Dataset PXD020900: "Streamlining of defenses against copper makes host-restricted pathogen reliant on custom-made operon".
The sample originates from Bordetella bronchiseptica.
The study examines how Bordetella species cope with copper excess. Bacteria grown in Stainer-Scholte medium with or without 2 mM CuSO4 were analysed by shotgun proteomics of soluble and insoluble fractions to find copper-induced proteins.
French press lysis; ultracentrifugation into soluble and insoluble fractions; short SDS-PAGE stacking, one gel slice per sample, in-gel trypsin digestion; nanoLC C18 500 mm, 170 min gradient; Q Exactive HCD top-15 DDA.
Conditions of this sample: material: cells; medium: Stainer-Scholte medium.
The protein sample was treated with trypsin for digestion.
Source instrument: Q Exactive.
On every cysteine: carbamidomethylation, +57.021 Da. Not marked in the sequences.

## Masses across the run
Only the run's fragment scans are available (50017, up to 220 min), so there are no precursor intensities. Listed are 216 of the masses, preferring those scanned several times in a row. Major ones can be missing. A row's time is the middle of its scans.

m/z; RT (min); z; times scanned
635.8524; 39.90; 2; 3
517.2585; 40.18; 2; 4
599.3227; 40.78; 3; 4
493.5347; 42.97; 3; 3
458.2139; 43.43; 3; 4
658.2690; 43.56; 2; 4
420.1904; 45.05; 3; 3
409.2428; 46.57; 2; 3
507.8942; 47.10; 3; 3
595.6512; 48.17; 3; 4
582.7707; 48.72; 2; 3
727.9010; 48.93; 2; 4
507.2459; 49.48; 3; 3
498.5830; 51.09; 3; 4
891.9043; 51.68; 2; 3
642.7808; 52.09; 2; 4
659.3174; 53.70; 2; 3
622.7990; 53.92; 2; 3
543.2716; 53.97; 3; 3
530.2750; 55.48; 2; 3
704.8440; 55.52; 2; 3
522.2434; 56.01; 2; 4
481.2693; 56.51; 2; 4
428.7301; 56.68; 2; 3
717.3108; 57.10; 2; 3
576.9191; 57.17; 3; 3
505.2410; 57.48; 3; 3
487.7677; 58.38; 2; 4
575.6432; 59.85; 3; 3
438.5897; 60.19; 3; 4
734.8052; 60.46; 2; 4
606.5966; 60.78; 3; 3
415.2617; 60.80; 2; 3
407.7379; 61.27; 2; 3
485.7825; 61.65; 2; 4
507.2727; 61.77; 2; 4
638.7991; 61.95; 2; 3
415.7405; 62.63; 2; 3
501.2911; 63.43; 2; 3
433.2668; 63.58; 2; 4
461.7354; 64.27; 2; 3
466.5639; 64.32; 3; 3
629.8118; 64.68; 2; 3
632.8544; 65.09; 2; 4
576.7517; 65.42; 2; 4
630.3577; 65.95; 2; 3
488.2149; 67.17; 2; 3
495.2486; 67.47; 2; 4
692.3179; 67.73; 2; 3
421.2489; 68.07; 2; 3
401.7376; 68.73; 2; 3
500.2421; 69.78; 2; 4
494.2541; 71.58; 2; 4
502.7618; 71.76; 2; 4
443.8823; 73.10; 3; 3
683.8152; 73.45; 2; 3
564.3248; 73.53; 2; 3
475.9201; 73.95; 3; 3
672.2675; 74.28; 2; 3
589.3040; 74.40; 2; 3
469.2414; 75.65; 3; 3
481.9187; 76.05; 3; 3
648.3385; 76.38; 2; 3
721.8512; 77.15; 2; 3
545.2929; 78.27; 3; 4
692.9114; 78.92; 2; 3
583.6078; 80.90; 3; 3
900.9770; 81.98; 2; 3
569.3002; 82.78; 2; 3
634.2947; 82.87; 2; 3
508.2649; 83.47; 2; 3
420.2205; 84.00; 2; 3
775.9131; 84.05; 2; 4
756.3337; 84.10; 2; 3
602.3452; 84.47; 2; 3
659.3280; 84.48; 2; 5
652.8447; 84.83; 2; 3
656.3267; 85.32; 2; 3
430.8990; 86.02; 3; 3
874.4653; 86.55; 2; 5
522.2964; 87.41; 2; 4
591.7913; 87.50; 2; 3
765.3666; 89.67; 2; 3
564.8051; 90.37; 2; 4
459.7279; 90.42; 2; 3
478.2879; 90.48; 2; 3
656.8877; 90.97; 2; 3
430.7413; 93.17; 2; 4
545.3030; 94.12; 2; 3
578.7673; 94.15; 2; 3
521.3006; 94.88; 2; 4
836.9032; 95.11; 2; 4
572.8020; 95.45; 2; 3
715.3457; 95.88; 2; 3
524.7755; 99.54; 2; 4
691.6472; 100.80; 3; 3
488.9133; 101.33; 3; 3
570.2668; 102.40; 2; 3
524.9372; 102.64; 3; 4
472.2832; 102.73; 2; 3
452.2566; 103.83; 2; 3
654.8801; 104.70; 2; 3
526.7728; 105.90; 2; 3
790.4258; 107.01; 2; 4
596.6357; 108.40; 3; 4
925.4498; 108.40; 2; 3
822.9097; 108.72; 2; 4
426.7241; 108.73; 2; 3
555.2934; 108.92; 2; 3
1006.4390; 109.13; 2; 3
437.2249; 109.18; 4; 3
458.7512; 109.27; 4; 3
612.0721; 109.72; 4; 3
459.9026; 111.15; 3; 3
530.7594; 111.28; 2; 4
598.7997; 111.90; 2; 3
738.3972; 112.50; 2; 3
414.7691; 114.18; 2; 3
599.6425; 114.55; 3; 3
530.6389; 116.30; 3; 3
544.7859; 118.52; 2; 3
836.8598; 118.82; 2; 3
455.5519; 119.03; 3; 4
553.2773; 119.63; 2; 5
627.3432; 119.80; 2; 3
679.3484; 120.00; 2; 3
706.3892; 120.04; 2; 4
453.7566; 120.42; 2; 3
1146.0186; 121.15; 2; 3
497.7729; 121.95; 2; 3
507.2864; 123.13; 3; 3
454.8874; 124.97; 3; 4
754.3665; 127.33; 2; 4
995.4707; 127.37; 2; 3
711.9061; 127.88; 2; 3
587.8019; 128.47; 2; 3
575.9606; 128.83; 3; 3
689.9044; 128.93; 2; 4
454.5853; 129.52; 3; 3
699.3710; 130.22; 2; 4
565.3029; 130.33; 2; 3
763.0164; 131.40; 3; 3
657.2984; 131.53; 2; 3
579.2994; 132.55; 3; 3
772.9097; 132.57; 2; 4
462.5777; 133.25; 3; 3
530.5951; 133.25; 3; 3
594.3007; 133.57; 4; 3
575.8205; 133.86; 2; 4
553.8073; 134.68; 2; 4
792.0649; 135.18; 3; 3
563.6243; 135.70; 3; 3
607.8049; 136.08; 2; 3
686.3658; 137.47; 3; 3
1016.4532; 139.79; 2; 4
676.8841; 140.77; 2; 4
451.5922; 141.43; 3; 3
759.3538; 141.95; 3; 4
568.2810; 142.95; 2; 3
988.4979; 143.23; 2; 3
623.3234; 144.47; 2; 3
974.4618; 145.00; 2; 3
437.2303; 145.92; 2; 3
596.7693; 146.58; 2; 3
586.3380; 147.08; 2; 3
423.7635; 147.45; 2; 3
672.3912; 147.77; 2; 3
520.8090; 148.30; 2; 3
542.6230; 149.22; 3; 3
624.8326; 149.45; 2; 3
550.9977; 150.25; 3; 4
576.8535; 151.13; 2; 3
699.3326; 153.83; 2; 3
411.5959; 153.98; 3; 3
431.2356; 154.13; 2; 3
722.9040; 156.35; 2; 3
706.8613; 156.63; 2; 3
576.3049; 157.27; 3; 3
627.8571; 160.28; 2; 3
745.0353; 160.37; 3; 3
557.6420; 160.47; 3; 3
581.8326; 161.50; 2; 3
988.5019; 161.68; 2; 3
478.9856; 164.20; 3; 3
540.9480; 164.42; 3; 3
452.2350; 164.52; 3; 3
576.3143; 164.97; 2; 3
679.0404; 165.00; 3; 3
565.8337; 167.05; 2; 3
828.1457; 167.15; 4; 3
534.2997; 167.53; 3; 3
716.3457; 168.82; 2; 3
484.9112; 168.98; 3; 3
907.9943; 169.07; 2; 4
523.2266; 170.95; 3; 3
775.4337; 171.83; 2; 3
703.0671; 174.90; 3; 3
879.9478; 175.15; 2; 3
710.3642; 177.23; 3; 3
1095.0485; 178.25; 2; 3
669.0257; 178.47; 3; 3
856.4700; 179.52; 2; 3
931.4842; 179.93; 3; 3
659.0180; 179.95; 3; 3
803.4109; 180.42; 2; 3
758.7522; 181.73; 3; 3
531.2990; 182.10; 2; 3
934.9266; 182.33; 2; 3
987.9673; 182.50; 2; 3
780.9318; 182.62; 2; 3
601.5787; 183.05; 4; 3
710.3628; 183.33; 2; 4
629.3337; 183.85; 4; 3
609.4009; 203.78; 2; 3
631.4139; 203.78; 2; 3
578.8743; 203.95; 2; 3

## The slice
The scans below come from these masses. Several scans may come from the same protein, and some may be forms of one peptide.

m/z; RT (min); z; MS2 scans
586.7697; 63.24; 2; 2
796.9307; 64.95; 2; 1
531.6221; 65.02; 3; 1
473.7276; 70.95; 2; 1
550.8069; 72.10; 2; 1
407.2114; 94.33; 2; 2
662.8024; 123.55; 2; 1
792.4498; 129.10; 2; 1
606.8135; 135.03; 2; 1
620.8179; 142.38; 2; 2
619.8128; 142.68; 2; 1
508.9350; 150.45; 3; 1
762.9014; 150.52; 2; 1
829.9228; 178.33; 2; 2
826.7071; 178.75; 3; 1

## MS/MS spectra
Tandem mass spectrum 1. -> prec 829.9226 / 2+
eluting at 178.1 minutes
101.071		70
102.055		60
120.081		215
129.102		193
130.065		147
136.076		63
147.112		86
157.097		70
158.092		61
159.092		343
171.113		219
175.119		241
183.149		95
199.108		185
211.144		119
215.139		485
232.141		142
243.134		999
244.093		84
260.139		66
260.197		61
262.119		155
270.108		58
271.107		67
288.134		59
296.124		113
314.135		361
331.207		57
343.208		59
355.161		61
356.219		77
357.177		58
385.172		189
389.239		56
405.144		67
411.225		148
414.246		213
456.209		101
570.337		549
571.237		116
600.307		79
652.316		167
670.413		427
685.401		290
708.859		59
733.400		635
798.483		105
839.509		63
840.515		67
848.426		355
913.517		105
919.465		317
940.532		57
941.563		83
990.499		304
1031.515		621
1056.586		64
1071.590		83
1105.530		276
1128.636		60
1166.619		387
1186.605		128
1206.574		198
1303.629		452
Peak identities: 175.119 y1, 232.141 y2, 331.207 y3, 570.337 y6, 733.400 y7, 848.426 y8, 919.465 y9, 990.499 y10, 1105.530 y11, 1206.574 y12, 1303.629 y13, 652.316 y13++, 708.859 y14++, 243.134 b2, 356.219 b3, 158.092 y1-NH3, 215.139 a2, 129.102 int. VG-CO, 157.097 int. VG, 171.113 int. AV, 183.149 int. LP-CO, 199.108 int. PT, 211.144 int. LP, 296.124 int. PTD-H2O, 314.135 int. PTD, 385.172 int. PTDA, 456.209 int. PTDAA, 571.237 int. PTDAAD, 102.055 imm. E, 136.076 imm. Y
Putative IDs: {"LELPTDAADYPAAVGR": "firm"}
Probable co-eluting peptide: WTDQADTAVPLAELK (2+), giving 147.112 y1, 260.197 y2, 288.134 b2, 389.239 y3, 670.413 y6, 840.515 y8, 941.563 y9

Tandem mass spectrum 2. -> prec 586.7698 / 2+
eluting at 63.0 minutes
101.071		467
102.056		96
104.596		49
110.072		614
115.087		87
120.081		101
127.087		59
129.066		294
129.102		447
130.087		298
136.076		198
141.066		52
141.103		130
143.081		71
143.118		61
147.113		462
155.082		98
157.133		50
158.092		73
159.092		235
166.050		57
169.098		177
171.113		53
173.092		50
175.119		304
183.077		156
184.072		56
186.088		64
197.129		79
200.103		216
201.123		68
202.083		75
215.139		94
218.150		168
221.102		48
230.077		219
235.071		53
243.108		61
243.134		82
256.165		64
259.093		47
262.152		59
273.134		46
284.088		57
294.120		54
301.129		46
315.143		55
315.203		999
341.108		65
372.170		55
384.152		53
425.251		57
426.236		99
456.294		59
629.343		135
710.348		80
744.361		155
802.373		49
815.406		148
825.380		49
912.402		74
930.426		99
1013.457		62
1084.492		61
Peak identities: 147.113 y1, 218.150 y2, 315.203 y3, 629.343 y5, 744.361 y6, 815.406 y7, 930.426 y8, 129.066 b2, 243.108 b3, 129.102 y1-H2O, 130.087 y1-NH3, 201.123 y2-NH3, 425.251 y4-H2O, 426.236 y4-NH3, 341.108 b4-NH3, 101.071 a2, 141.103 int. PA-CO, 158.092 int. AN-CO, 169.098 int. PA, 186.088 int. AN, 202.083 int. ND-CO, 230.077 int. ND, 315.143 int. WQ, 159.092 imm. W
Putative IDs: {"GANDADWQPAK": "firm"}

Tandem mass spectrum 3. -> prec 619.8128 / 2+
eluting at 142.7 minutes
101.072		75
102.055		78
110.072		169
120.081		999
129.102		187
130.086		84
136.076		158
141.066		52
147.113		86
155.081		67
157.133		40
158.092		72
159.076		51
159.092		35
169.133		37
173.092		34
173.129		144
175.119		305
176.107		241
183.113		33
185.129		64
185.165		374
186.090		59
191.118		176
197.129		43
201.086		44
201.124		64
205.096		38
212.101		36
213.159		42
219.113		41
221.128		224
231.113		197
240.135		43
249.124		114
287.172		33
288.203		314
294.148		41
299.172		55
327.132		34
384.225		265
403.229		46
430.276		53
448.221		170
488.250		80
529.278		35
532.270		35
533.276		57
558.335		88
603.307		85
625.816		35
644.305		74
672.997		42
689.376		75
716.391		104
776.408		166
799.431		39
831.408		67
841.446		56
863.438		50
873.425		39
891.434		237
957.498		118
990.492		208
Peak identities: 175.119 y1, 288.203 y2, 430.276 y4, 558.335 y5, 689.376 y6, 776.408 y7, 891.434 y8, 249.124 b2, 158.092 y1-NH3, 873.425 y8-H2O, 231.113 b2-H2O, 221.128 a2, 157.133 int. AI-CO, 173.129 int. TV-CO, 183.113 int. TV-H2O, 185.129 int. AI, 201.124 int. TV, 384.225 int. QAAI, 101.072 imm. Q, 120.081 imm. F
Putative IDs: {"FTVDSMQAAIR": "firm"}

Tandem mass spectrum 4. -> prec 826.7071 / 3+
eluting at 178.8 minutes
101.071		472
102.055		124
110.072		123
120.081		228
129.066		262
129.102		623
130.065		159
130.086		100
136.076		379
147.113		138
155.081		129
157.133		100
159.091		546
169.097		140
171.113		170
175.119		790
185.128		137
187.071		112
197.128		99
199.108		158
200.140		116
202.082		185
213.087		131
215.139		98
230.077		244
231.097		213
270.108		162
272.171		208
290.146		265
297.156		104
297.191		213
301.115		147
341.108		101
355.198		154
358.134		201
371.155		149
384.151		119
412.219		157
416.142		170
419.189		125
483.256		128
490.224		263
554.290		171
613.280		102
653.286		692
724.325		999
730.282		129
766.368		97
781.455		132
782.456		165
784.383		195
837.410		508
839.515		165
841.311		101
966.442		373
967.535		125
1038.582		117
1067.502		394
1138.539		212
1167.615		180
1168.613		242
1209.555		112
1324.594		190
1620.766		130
Peak identities: 175.119 y1, 290.146 y2, 419.189 y3, 490.224 y4, 653.286 y5, 724.325 y6, 837.410 y7, 966.442 y8, 1067.502 y9, 1138.539 y10, 1209.555 y11, 1324.594 y12, 1620.766 y15, 129.066 b2, 358.134 b4, 730.282 b7, 341.108 b4-NH3, 841.311 b8-NH3, 101.071 a2, 157.133 int. LA-CO, 169.097 int. PA, 185.128 int. LA, 187.071 int. DA, 200.140 int. AK, 202.082 int. ND-CO, 213.087 int. TE-H2O, 230.077 int. ND, 231.097 int. TE, 297.156 int. QPA, 297.191 int. PAK, 301.115 int. AND, 412.219 int. PAKD, 416.142 int. NDAD, 483.256 int. PAKDA, 554.290 int. PAKDAA, 102.055 imm. E, 136.076 imm. Y, 159.091 imm. W
Putative IDs: {"GANDADWQPAKDAATELAYAEDR": "firm"}

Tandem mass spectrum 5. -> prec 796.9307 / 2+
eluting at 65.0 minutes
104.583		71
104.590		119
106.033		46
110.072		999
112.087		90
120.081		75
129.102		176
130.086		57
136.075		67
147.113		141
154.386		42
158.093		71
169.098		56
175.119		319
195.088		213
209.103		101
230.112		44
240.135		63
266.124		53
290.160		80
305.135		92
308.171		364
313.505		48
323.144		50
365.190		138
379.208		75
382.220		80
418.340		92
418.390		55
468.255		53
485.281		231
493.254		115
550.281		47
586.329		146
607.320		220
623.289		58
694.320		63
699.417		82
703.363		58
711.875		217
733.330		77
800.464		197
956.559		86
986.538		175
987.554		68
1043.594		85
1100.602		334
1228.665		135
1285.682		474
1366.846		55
Peak identities: 175.119 y1, 485.281 y5, 586.329 y6, 699.417 y7, 800.464 y8, 956.559 y10, 1043.594 y11, 1100.602 y12, 1228.665 y13, 1285.682 y14, 711.875 y15++, 308.171 b3, 365.190 b4, 493.254 b5, 550.281 b6, 694.320 b8, 158.093 y1-NH3, 468.255 y5-NH3, 703.363 y15-NH3++, 290.160 b3-H2O, 169.098 int. PA, 195.088 int. HG, 209.103 int. AH, 240.135 int. PAA, 266.124 int. AHG, 323.144 int. HGQ, 110.072 imm. H, 112.087 imm. R-NH3
Putative IDs: {"VAHGQGSGVTLTPAAAR": "firm"}

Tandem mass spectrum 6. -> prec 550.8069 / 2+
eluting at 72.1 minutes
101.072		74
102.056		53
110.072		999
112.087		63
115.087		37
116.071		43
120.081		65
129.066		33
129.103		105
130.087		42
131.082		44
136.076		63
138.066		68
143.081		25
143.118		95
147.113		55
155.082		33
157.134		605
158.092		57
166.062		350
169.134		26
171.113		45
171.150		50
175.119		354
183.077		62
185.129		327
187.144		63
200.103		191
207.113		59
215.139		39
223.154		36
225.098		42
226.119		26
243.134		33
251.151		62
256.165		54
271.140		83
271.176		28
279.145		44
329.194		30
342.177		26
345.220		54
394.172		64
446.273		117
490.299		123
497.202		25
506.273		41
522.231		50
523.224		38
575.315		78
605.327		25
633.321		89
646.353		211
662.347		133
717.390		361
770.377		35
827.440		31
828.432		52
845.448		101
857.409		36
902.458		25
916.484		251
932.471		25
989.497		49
Peak identities: 175.119 y1, 446.273 y4, 575.315 y5, 646.353 y6, 717.390 y7, 845.448 y8, 916.484 y9, 185.129 b2, 256.165 b3, 158.092 y1-NH3, 157.134 a2, 115.087 int. AA-CO, 143.081 int. AA, 143.118 int. AV-CO, 171.113 int. AV, 200.103 int. AQ, 271.140 int. AQA, 342.177 int. AQAA, 101.072 imm. Q, 102.056 imm. E, 112.087 imm. R-NH3
Putative IDs: {"AIAQAAETAVR": "firm"}

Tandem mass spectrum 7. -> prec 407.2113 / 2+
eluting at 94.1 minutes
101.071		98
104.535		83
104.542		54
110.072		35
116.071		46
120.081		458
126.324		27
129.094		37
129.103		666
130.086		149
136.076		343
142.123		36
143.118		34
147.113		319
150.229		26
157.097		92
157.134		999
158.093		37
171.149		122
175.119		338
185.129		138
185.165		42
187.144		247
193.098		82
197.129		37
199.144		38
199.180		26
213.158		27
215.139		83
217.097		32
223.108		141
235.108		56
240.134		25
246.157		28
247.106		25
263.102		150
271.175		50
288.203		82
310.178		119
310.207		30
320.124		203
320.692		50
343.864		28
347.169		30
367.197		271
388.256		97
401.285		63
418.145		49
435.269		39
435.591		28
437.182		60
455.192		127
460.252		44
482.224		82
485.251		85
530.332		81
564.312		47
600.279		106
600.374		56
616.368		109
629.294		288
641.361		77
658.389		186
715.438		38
Peak identities: 147.113 y1, 310.178 y2, 367.197 y3, 482.224 y4, 629.294 y5, 185.129 b2, 129.103 y1-H2O, 130.086 y1-NH3, 157.134 a2, 235.108 int. FD-CO, 263.102 int. FD, 320.124 int. FDG, 120.081 imm. F, 136.076 imm. Y
Putative IDs: {"AIFDGYK": "firm"}

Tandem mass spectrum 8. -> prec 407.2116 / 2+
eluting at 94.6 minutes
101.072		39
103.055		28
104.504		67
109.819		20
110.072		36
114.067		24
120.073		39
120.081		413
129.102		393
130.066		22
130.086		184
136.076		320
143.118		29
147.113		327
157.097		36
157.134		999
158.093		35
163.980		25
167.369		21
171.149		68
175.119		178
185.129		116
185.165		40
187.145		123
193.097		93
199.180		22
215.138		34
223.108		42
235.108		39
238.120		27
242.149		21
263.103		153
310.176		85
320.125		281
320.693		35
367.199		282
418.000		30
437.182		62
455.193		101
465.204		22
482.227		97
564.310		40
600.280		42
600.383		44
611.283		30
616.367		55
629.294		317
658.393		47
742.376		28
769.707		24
The same precursor as scan 7. Recurring here: that scan's b2, y1, y2, y3, y4 and y5.
Peak identities: 147.113 y1, 310.176 y2, 367.199 y3, 482.227 y4, 629.294 y5, 742.376 y6, 185.129 b2, 129.102 y1-H2O, 130.086 y1-NH3, 465.204 y4-NH3, 611.283 y5-H2O, 157.134 a2, 235.108 int. FD-CO, 263.103 int. FD, 320.125 int. FDG, 120.081 imm. F, 136.076 imm. Y
Putative IDs: {"AIFDGYK": "firm"}

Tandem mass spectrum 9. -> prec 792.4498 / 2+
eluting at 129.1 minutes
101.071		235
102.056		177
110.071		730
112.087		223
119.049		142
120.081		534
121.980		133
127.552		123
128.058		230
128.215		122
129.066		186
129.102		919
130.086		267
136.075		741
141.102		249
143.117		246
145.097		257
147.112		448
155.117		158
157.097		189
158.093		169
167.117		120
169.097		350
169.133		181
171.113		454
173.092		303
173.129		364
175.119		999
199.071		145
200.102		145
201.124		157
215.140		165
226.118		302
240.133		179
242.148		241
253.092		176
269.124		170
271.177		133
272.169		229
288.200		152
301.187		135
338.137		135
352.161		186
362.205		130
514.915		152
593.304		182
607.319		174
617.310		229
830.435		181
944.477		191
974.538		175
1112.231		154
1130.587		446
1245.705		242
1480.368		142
Peak identities: none made
Putative IDs: unknown

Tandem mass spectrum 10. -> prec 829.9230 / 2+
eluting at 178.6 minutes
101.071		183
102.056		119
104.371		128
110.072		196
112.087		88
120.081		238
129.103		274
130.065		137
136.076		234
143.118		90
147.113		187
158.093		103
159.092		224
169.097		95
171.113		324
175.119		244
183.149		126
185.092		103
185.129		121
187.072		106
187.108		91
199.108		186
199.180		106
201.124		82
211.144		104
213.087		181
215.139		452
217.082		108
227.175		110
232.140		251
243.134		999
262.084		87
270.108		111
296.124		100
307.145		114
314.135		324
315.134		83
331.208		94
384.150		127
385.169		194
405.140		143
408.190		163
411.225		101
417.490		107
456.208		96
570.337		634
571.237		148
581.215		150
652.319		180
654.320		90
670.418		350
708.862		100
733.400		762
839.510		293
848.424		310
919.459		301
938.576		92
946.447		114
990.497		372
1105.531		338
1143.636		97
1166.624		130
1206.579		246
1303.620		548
Same precursor as scan 1. Recurring here: scan 1's y8, y9, y10, y11, y12, y13, y13++ and y14++.
Peak identities: 175.119 y1, 232.140 y2, 331.208 y3, 570.337 y6, 733.400 y7, 848.424 y8, 919.459 y9, 990.497 y10, 1105.531 y11, 1206.579 y12, 1303.620 y13, 652.319 y13++, 708.862 y14++, 243.134 b2, 158.093 y1-NH3, 215.139 a2, 143.118 int. AV-CO, 169.097 int. PA, 171.113 int. AV, 183.149 int. LP-CO, 187.072 int. DA, 199.108 int. PT, 211.144 int. LP, 217.082 int. TD, 296.124 int. PTD-H2O, 314.135 int. PTD, 385.169 int. PTDA, 456.208 int. PTDAA, 571.237 int. PTDAAD, 102.056 imm. E, 112.087 imm. R-NH3, 136.076 imm. Y
Putative IDs: {"LELPTDAADYPAAVGR": "firm"}

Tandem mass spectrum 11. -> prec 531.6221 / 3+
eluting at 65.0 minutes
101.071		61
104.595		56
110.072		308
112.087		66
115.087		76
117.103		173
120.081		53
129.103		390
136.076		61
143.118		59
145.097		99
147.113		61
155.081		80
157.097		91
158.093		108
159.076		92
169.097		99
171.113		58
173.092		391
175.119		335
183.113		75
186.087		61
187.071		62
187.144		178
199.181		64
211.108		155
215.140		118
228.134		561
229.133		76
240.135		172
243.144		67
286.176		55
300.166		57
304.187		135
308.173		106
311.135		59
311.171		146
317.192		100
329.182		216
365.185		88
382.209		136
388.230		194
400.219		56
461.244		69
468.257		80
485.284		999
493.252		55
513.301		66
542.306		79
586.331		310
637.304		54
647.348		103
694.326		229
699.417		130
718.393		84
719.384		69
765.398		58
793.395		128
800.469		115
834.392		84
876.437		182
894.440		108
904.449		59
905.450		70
The same neutral mass as scan 5, at another charge and at about the same time. Shared peaks include scan 5's b3, b5, b8, y1, y5, y6, y7 and y8.
Peak identities: 175.119 y1, 317.192 y3, 388.230 y4, 485.284 y5, 243.144 y5++, 586.331 y6, 699.417 y7, 800.469 y8, 171.113 b2, 308.173 b3, 493.252 b5, 637.304 b7, 694.326 b8, 793.395 b9, 894.440 b10, 158.093 y1-NH3, 300.166 y3-NH3, 468.257 y5-NH3, 876.437 b10-H2O, 143.118 a2, 765.398 a9, 129.103 int. GV-CO, 157.097 int. GV, 169.097 int. PA, 186.087 int. GQ, 187.144 int. TL-CO, 215.140 int. TL, 240.135 int. PAA, 311.171 int. PAAA, 101.071 imm. Q, 110.072 imm. H, 112.087 imm. R-NH3
Putative IDs: {"VAHGQGSGVTLTPAAAR": "firm"}

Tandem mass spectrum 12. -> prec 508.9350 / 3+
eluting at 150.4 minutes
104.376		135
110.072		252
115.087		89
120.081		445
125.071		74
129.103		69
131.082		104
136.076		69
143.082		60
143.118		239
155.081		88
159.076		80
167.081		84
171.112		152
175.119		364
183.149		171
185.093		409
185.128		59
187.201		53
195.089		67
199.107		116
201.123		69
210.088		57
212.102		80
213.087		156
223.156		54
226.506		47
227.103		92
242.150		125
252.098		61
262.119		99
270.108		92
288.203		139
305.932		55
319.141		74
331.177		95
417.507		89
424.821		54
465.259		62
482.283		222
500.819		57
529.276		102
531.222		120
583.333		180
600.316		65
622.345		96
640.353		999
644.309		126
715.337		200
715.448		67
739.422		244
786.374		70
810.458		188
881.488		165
Peak identities: 175.119 y1, 288.203 y2, 482.283 y4, 583.333 y5, 640.353 y6, 739.422 y7, 810.458 y8, 881.488 y9, 213.087 b2, 270.108 b3, 531.222 b6, 644.309 b7, 715.337 b8, 786.374 b9, 465.259 y4-NH3, 622.345 y6-H2O, 252.098 b3-H2O, 185.093 a2, 115.087 int. AA-CO, 131.082 int. GT-CO, 143.082 int. AA, 143.118 int. GL-CO, 155.081 int. PG, 159.076 int. GT, 171.112 int. GL, 185.128 int. LA, 195.089 int. GH, 212.102 int. PGG, 242.150 int. GLA, 262.119 int. GGF, 319.141 int. GGFG, 529.276 int. PGGFGL, 110.072 imm. H, 120.081 imm. F
Putative IDs: {"DPGGFGLAAVGTGHLR": "firm"}

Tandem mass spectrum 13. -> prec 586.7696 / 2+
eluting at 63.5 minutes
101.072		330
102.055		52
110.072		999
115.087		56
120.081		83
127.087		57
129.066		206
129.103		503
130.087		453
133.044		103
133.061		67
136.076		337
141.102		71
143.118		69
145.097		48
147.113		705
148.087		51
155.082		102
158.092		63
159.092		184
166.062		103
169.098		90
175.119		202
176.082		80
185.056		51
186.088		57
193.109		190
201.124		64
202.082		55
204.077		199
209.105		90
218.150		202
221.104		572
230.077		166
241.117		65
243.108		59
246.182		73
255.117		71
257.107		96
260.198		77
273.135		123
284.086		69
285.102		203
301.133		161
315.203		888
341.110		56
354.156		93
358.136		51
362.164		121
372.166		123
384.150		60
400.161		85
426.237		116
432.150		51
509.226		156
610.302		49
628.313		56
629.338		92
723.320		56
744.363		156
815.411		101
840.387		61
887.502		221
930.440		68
The same precursor as scan 2. Recurring here: that scan's b3, y1, y2, y3, y5, y6, y7 and y8.
Peak identities: 147.113 y1, 218.150 y2, 315.203 y3, 629.338 y5, 744.363 y6, 815.411 y7, 930.440 y8, 129.066 b2, 243.108 b3, 358.136 b4, 129.103 y1-H2O, 130.087 y1-NH3, 201.124 y2-NH3, 426.237 y4-NH3, 341.110 b4-NH3, 101.072 a2, 159.092 imm. W
Putative IDs: {"GANDADWQPAK": "firm"}

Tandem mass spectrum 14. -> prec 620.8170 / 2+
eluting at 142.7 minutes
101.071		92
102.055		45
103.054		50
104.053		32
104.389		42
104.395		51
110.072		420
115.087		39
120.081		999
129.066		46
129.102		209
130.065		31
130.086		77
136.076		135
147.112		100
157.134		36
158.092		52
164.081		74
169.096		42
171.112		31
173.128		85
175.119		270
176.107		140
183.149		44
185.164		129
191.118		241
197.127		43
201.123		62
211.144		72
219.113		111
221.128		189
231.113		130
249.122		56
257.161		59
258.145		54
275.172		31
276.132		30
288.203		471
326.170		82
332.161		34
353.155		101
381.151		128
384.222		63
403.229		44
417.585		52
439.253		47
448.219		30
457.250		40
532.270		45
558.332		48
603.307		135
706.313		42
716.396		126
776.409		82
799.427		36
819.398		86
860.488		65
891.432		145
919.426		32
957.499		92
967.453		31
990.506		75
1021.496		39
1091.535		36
Peak identities: 175.119 y1, 288.203 y2, 558.332 y5, 776.409 y7, 891.432 y8, 990.506 y9, 1091.535 y10, 249.122 b2, 158.092 y1-NH3, 231.113 b2-H2O, 221.128 a2, 384.222 int. QAAI, 101.071 imm. Q, 104.053 imm. M, 120.081 imm. F
Putative IDs: {"FTVDSMQAAIR isolated at M+2": "firm"}

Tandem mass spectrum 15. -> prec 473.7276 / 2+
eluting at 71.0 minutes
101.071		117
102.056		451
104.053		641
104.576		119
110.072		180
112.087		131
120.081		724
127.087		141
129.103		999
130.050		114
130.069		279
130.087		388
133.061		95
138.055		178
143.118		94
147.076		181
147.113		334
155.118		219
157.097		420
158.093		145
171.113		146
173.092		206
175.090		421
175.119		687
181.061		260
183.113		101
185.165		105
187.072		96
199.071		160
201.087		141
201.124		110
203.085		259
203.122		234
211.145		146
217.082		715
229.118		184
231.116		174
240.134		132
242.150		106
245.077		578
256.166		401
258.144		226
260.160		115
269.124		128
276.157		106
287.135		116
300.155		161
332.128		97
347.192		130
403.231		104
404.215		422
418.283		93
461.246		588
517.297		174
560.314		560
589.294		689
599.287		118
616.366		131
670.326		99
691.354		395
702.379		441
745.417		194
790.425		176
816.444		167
Peak identities: 175.119 y1, 403.231 y3, 589.294 y5, 702.379 y6, 245.077 b2, 158.093 y1-NH3, 287.135 y2-NH3, 217.082 a2, 300.155 int. IDA, 102.056 imm. E, 112.087 imm. R-NH3
Putative IDs: {"DEIDAVER": "good"}
Probable co-eluting peptide: MAEVLGAEK (2+), giving 147.113 y1, 203.085 b2, 276.157 y2, 332.128 b3, 347.192 y3, 404.215 y4, 517.297 y5, 616.366 y6, 816.444 y8

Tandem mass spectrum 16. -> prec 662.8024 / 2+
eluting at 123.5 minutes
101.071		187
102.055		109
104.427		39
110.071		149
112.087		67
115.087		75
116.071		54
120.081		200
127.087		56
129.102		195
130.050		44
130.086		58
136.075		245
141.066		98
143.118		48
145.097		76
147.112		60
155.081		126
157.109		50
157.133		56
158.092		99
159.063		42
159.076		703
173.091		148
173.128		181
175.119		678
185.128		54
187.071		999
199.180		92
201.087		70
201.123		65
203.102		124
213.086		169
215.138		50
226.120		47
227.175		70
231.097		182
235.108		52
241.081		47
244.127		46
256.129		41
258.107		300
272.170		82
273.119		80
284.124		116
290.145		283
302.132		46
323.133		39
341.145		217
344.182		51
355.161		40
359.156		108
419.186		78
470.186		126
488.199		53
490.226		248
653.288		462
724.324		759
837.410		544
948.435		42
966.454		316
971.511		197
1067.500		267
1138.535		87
Compared with scan 4, the neutral mass is about 1153.51 Da lighter. Recurring here: that scan's y3, y4, y5, y6, y7, y8, y9 and y10.
Peak identities: 175.119 y1, 290.145 y2, 419.186 y3, 490.226 y4, 653.288 y5, 724.324 y6, 837.410 y7, 966.454 y8, 1067.500 y9, 1138.535 y10, 187.071 b2, 258.107 b3, 359.156 b4, 488.199 b5, 157.109 y1-H2O, 158.092 y1-NH3, 273.119 y2-NH3, 948.435 y8-H2O, 341.145 b4-H2O, 470.186 b5-H2O, 159.076 a2, 145.097 int. AT-CO, 155.081 int. AT-H2O, 157.133 int. LA-CO, 173.091 int. AT, 185.128 int. LA, 201.087 int. AE, 203.102 int. TE-CO, 213.086 int. TE-H2O, 226.120 int. AAT-H2O, 231.097 int. TE, 235.108 int. AY, 244.127 int. AAT, 284.124 int. ATE-H2O, 302.132 int. ATE, 344.182 int. TEL, 102.055 imm. E, 112.087 imm. R-NH3, 136.075 imm. Y
Putative IDs: {"DAATELAYAEDR": "firm"}

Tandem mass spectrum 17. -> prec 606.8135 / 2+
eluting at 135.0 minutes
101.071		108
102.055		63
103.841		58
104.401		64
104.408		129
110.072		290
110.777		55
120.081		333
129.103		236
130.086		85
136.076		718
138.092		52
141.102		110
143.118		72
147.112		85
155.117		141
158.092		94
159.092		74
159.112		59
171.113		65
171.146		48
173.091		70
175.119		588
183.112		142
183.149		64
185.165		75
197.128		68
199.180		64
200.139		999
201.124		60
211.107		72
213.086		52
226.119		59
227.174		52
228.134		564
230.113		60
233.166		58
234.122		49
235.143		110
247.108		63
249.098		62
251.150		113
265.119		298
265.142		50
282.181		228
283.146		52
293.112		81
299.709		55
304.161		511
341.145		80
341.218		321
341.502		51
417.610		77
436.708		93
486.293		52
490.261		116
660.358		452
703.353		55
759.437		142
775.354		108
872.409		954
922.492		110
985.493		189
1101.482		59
Peak identities: 175.119 y1, 304.161 y2, 775.354 y6, 872.409 y7, 436.708 y7++, 985.493 y8, 228.134 b2, 341.218 b3, 158.092 y1-NH3, 211.107 b2-NH3, 200.139 a2, 199.180 int. LL-CO, 213.086 int. PD, 227.174 int. LL, 341.145 int. PDQ, 101.071 imm. Q, 102.055 imm. E
Putative IDs: {"NLLPDQLDER": "firm"}

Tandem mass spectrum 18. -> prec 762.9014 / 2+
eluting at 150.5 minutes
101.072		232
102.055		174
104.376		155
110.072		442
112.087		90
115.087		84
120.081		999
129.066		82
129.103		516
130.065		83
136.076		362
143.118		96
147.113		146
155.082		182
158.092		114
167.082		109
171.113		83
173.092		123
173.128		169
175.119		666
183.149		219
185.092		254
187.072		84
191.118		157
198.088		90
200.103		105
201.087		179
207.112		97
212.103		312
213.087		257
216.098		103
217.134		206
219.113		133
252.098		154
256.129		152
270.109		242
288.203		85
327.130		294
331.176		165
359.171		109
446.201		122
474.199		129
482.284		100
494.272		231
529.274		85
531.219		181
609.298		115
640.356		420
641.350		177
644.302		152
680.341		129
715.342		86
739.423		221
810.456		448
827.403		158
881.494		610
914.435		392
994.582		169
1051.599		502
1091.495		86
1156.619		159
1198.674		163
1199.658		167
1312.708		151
Same neutral mass as scan 12, in a different charge state and at about the same time. Shared peaks include scan 12's b8, y1, y2, y4, y6, y7, y8 and y9.
Peak identities: 175.119 y1, 288.203 y2, 482.284 y4, 640.356 y6, 739.423 y7, 810.456 y8, 881.494 y9, 994.582 y10, 1051.599 y11, 1198.674 y12, 1312.708 y14, 213.087 b2, 270.109 b3, 327.130 b4, 474.199 b5, 531.219 b6, 644.302 b7, 715.342 b8, 158.092 y1-NH3, 252.098 b3-H2O, 185.092 a2, 446.201 a5, 143.118 int. GL-CO, 155.082 int. PG, 171.113 int. GL, 198.088 int. GTG-H2O, 212.103 int. PGG, 216.098 int. GTG, 359.171 int. PGGF, 529.274 int. PGGFGL, 110.072 imm. H, 112.087 imm. R-NH3, 120.081 imm. F
Putative IDs: {"DPGGFGLAAVGTGHLR": "firm"}

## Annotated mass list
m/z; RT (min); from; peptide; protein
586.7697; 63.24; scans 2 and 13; GANDADWQPAK; linM18
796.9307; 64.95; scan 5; VAHGQGSGVTLTPAAAR; Transport protein (A0A0H3LYX8)
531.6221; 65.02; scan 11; VAHGQGSGVTLTPAAAR; Transport protein (A0A0H3LYX8)
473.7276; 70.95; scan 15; DEIDAVER; linM18
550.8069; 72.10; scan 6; AIAQAAETAVR; Transport protein (A0A0H3LYX8)
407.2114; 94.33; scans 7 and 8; AIFDGYK; linM18
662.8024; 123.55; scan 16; DAATELAYAEDR; linM18
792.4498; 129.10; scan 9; unknown; -
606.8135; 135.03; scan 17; NLLPDQLDER; Transport protein (A0A0H3LYX8)
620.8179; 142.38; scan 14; FTVDSMQAAIR isolated at M+2; Transport protein (A0A0H3LYX8)
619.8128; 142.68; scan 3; FTVDSMQAAIR; Transport protein (A0A0H3LYX8)
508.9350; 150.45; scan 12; DPGGFGLAAVGTGHLR; linM18
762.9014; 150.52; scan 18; DPGGFGLAAVGTGHLR; linM18
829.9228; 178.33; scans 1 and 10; LELPTDAADYPAAVGR; linM18
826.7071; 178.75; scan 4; GANDADWQPAKDAATELAYAEDR; linM18

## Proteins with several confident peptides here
- Scans 1, 2, 4, 7, 8, 10, 12, 13, 15, 16 and 18: 7 peptides of Bacteriocin (linM18, A0A0H3LMA0). These scans cover residues 41-56, 87-124 and 140-155 of its 267 residues.
- Scans 3, 5, 6, 11, 14 and 17: 4 peptides of Transport protein (BB3708, A0A0H3LYX8). These scans cover residues 65-74, 176-192, 194-204 and 249-259 of its 272 residues.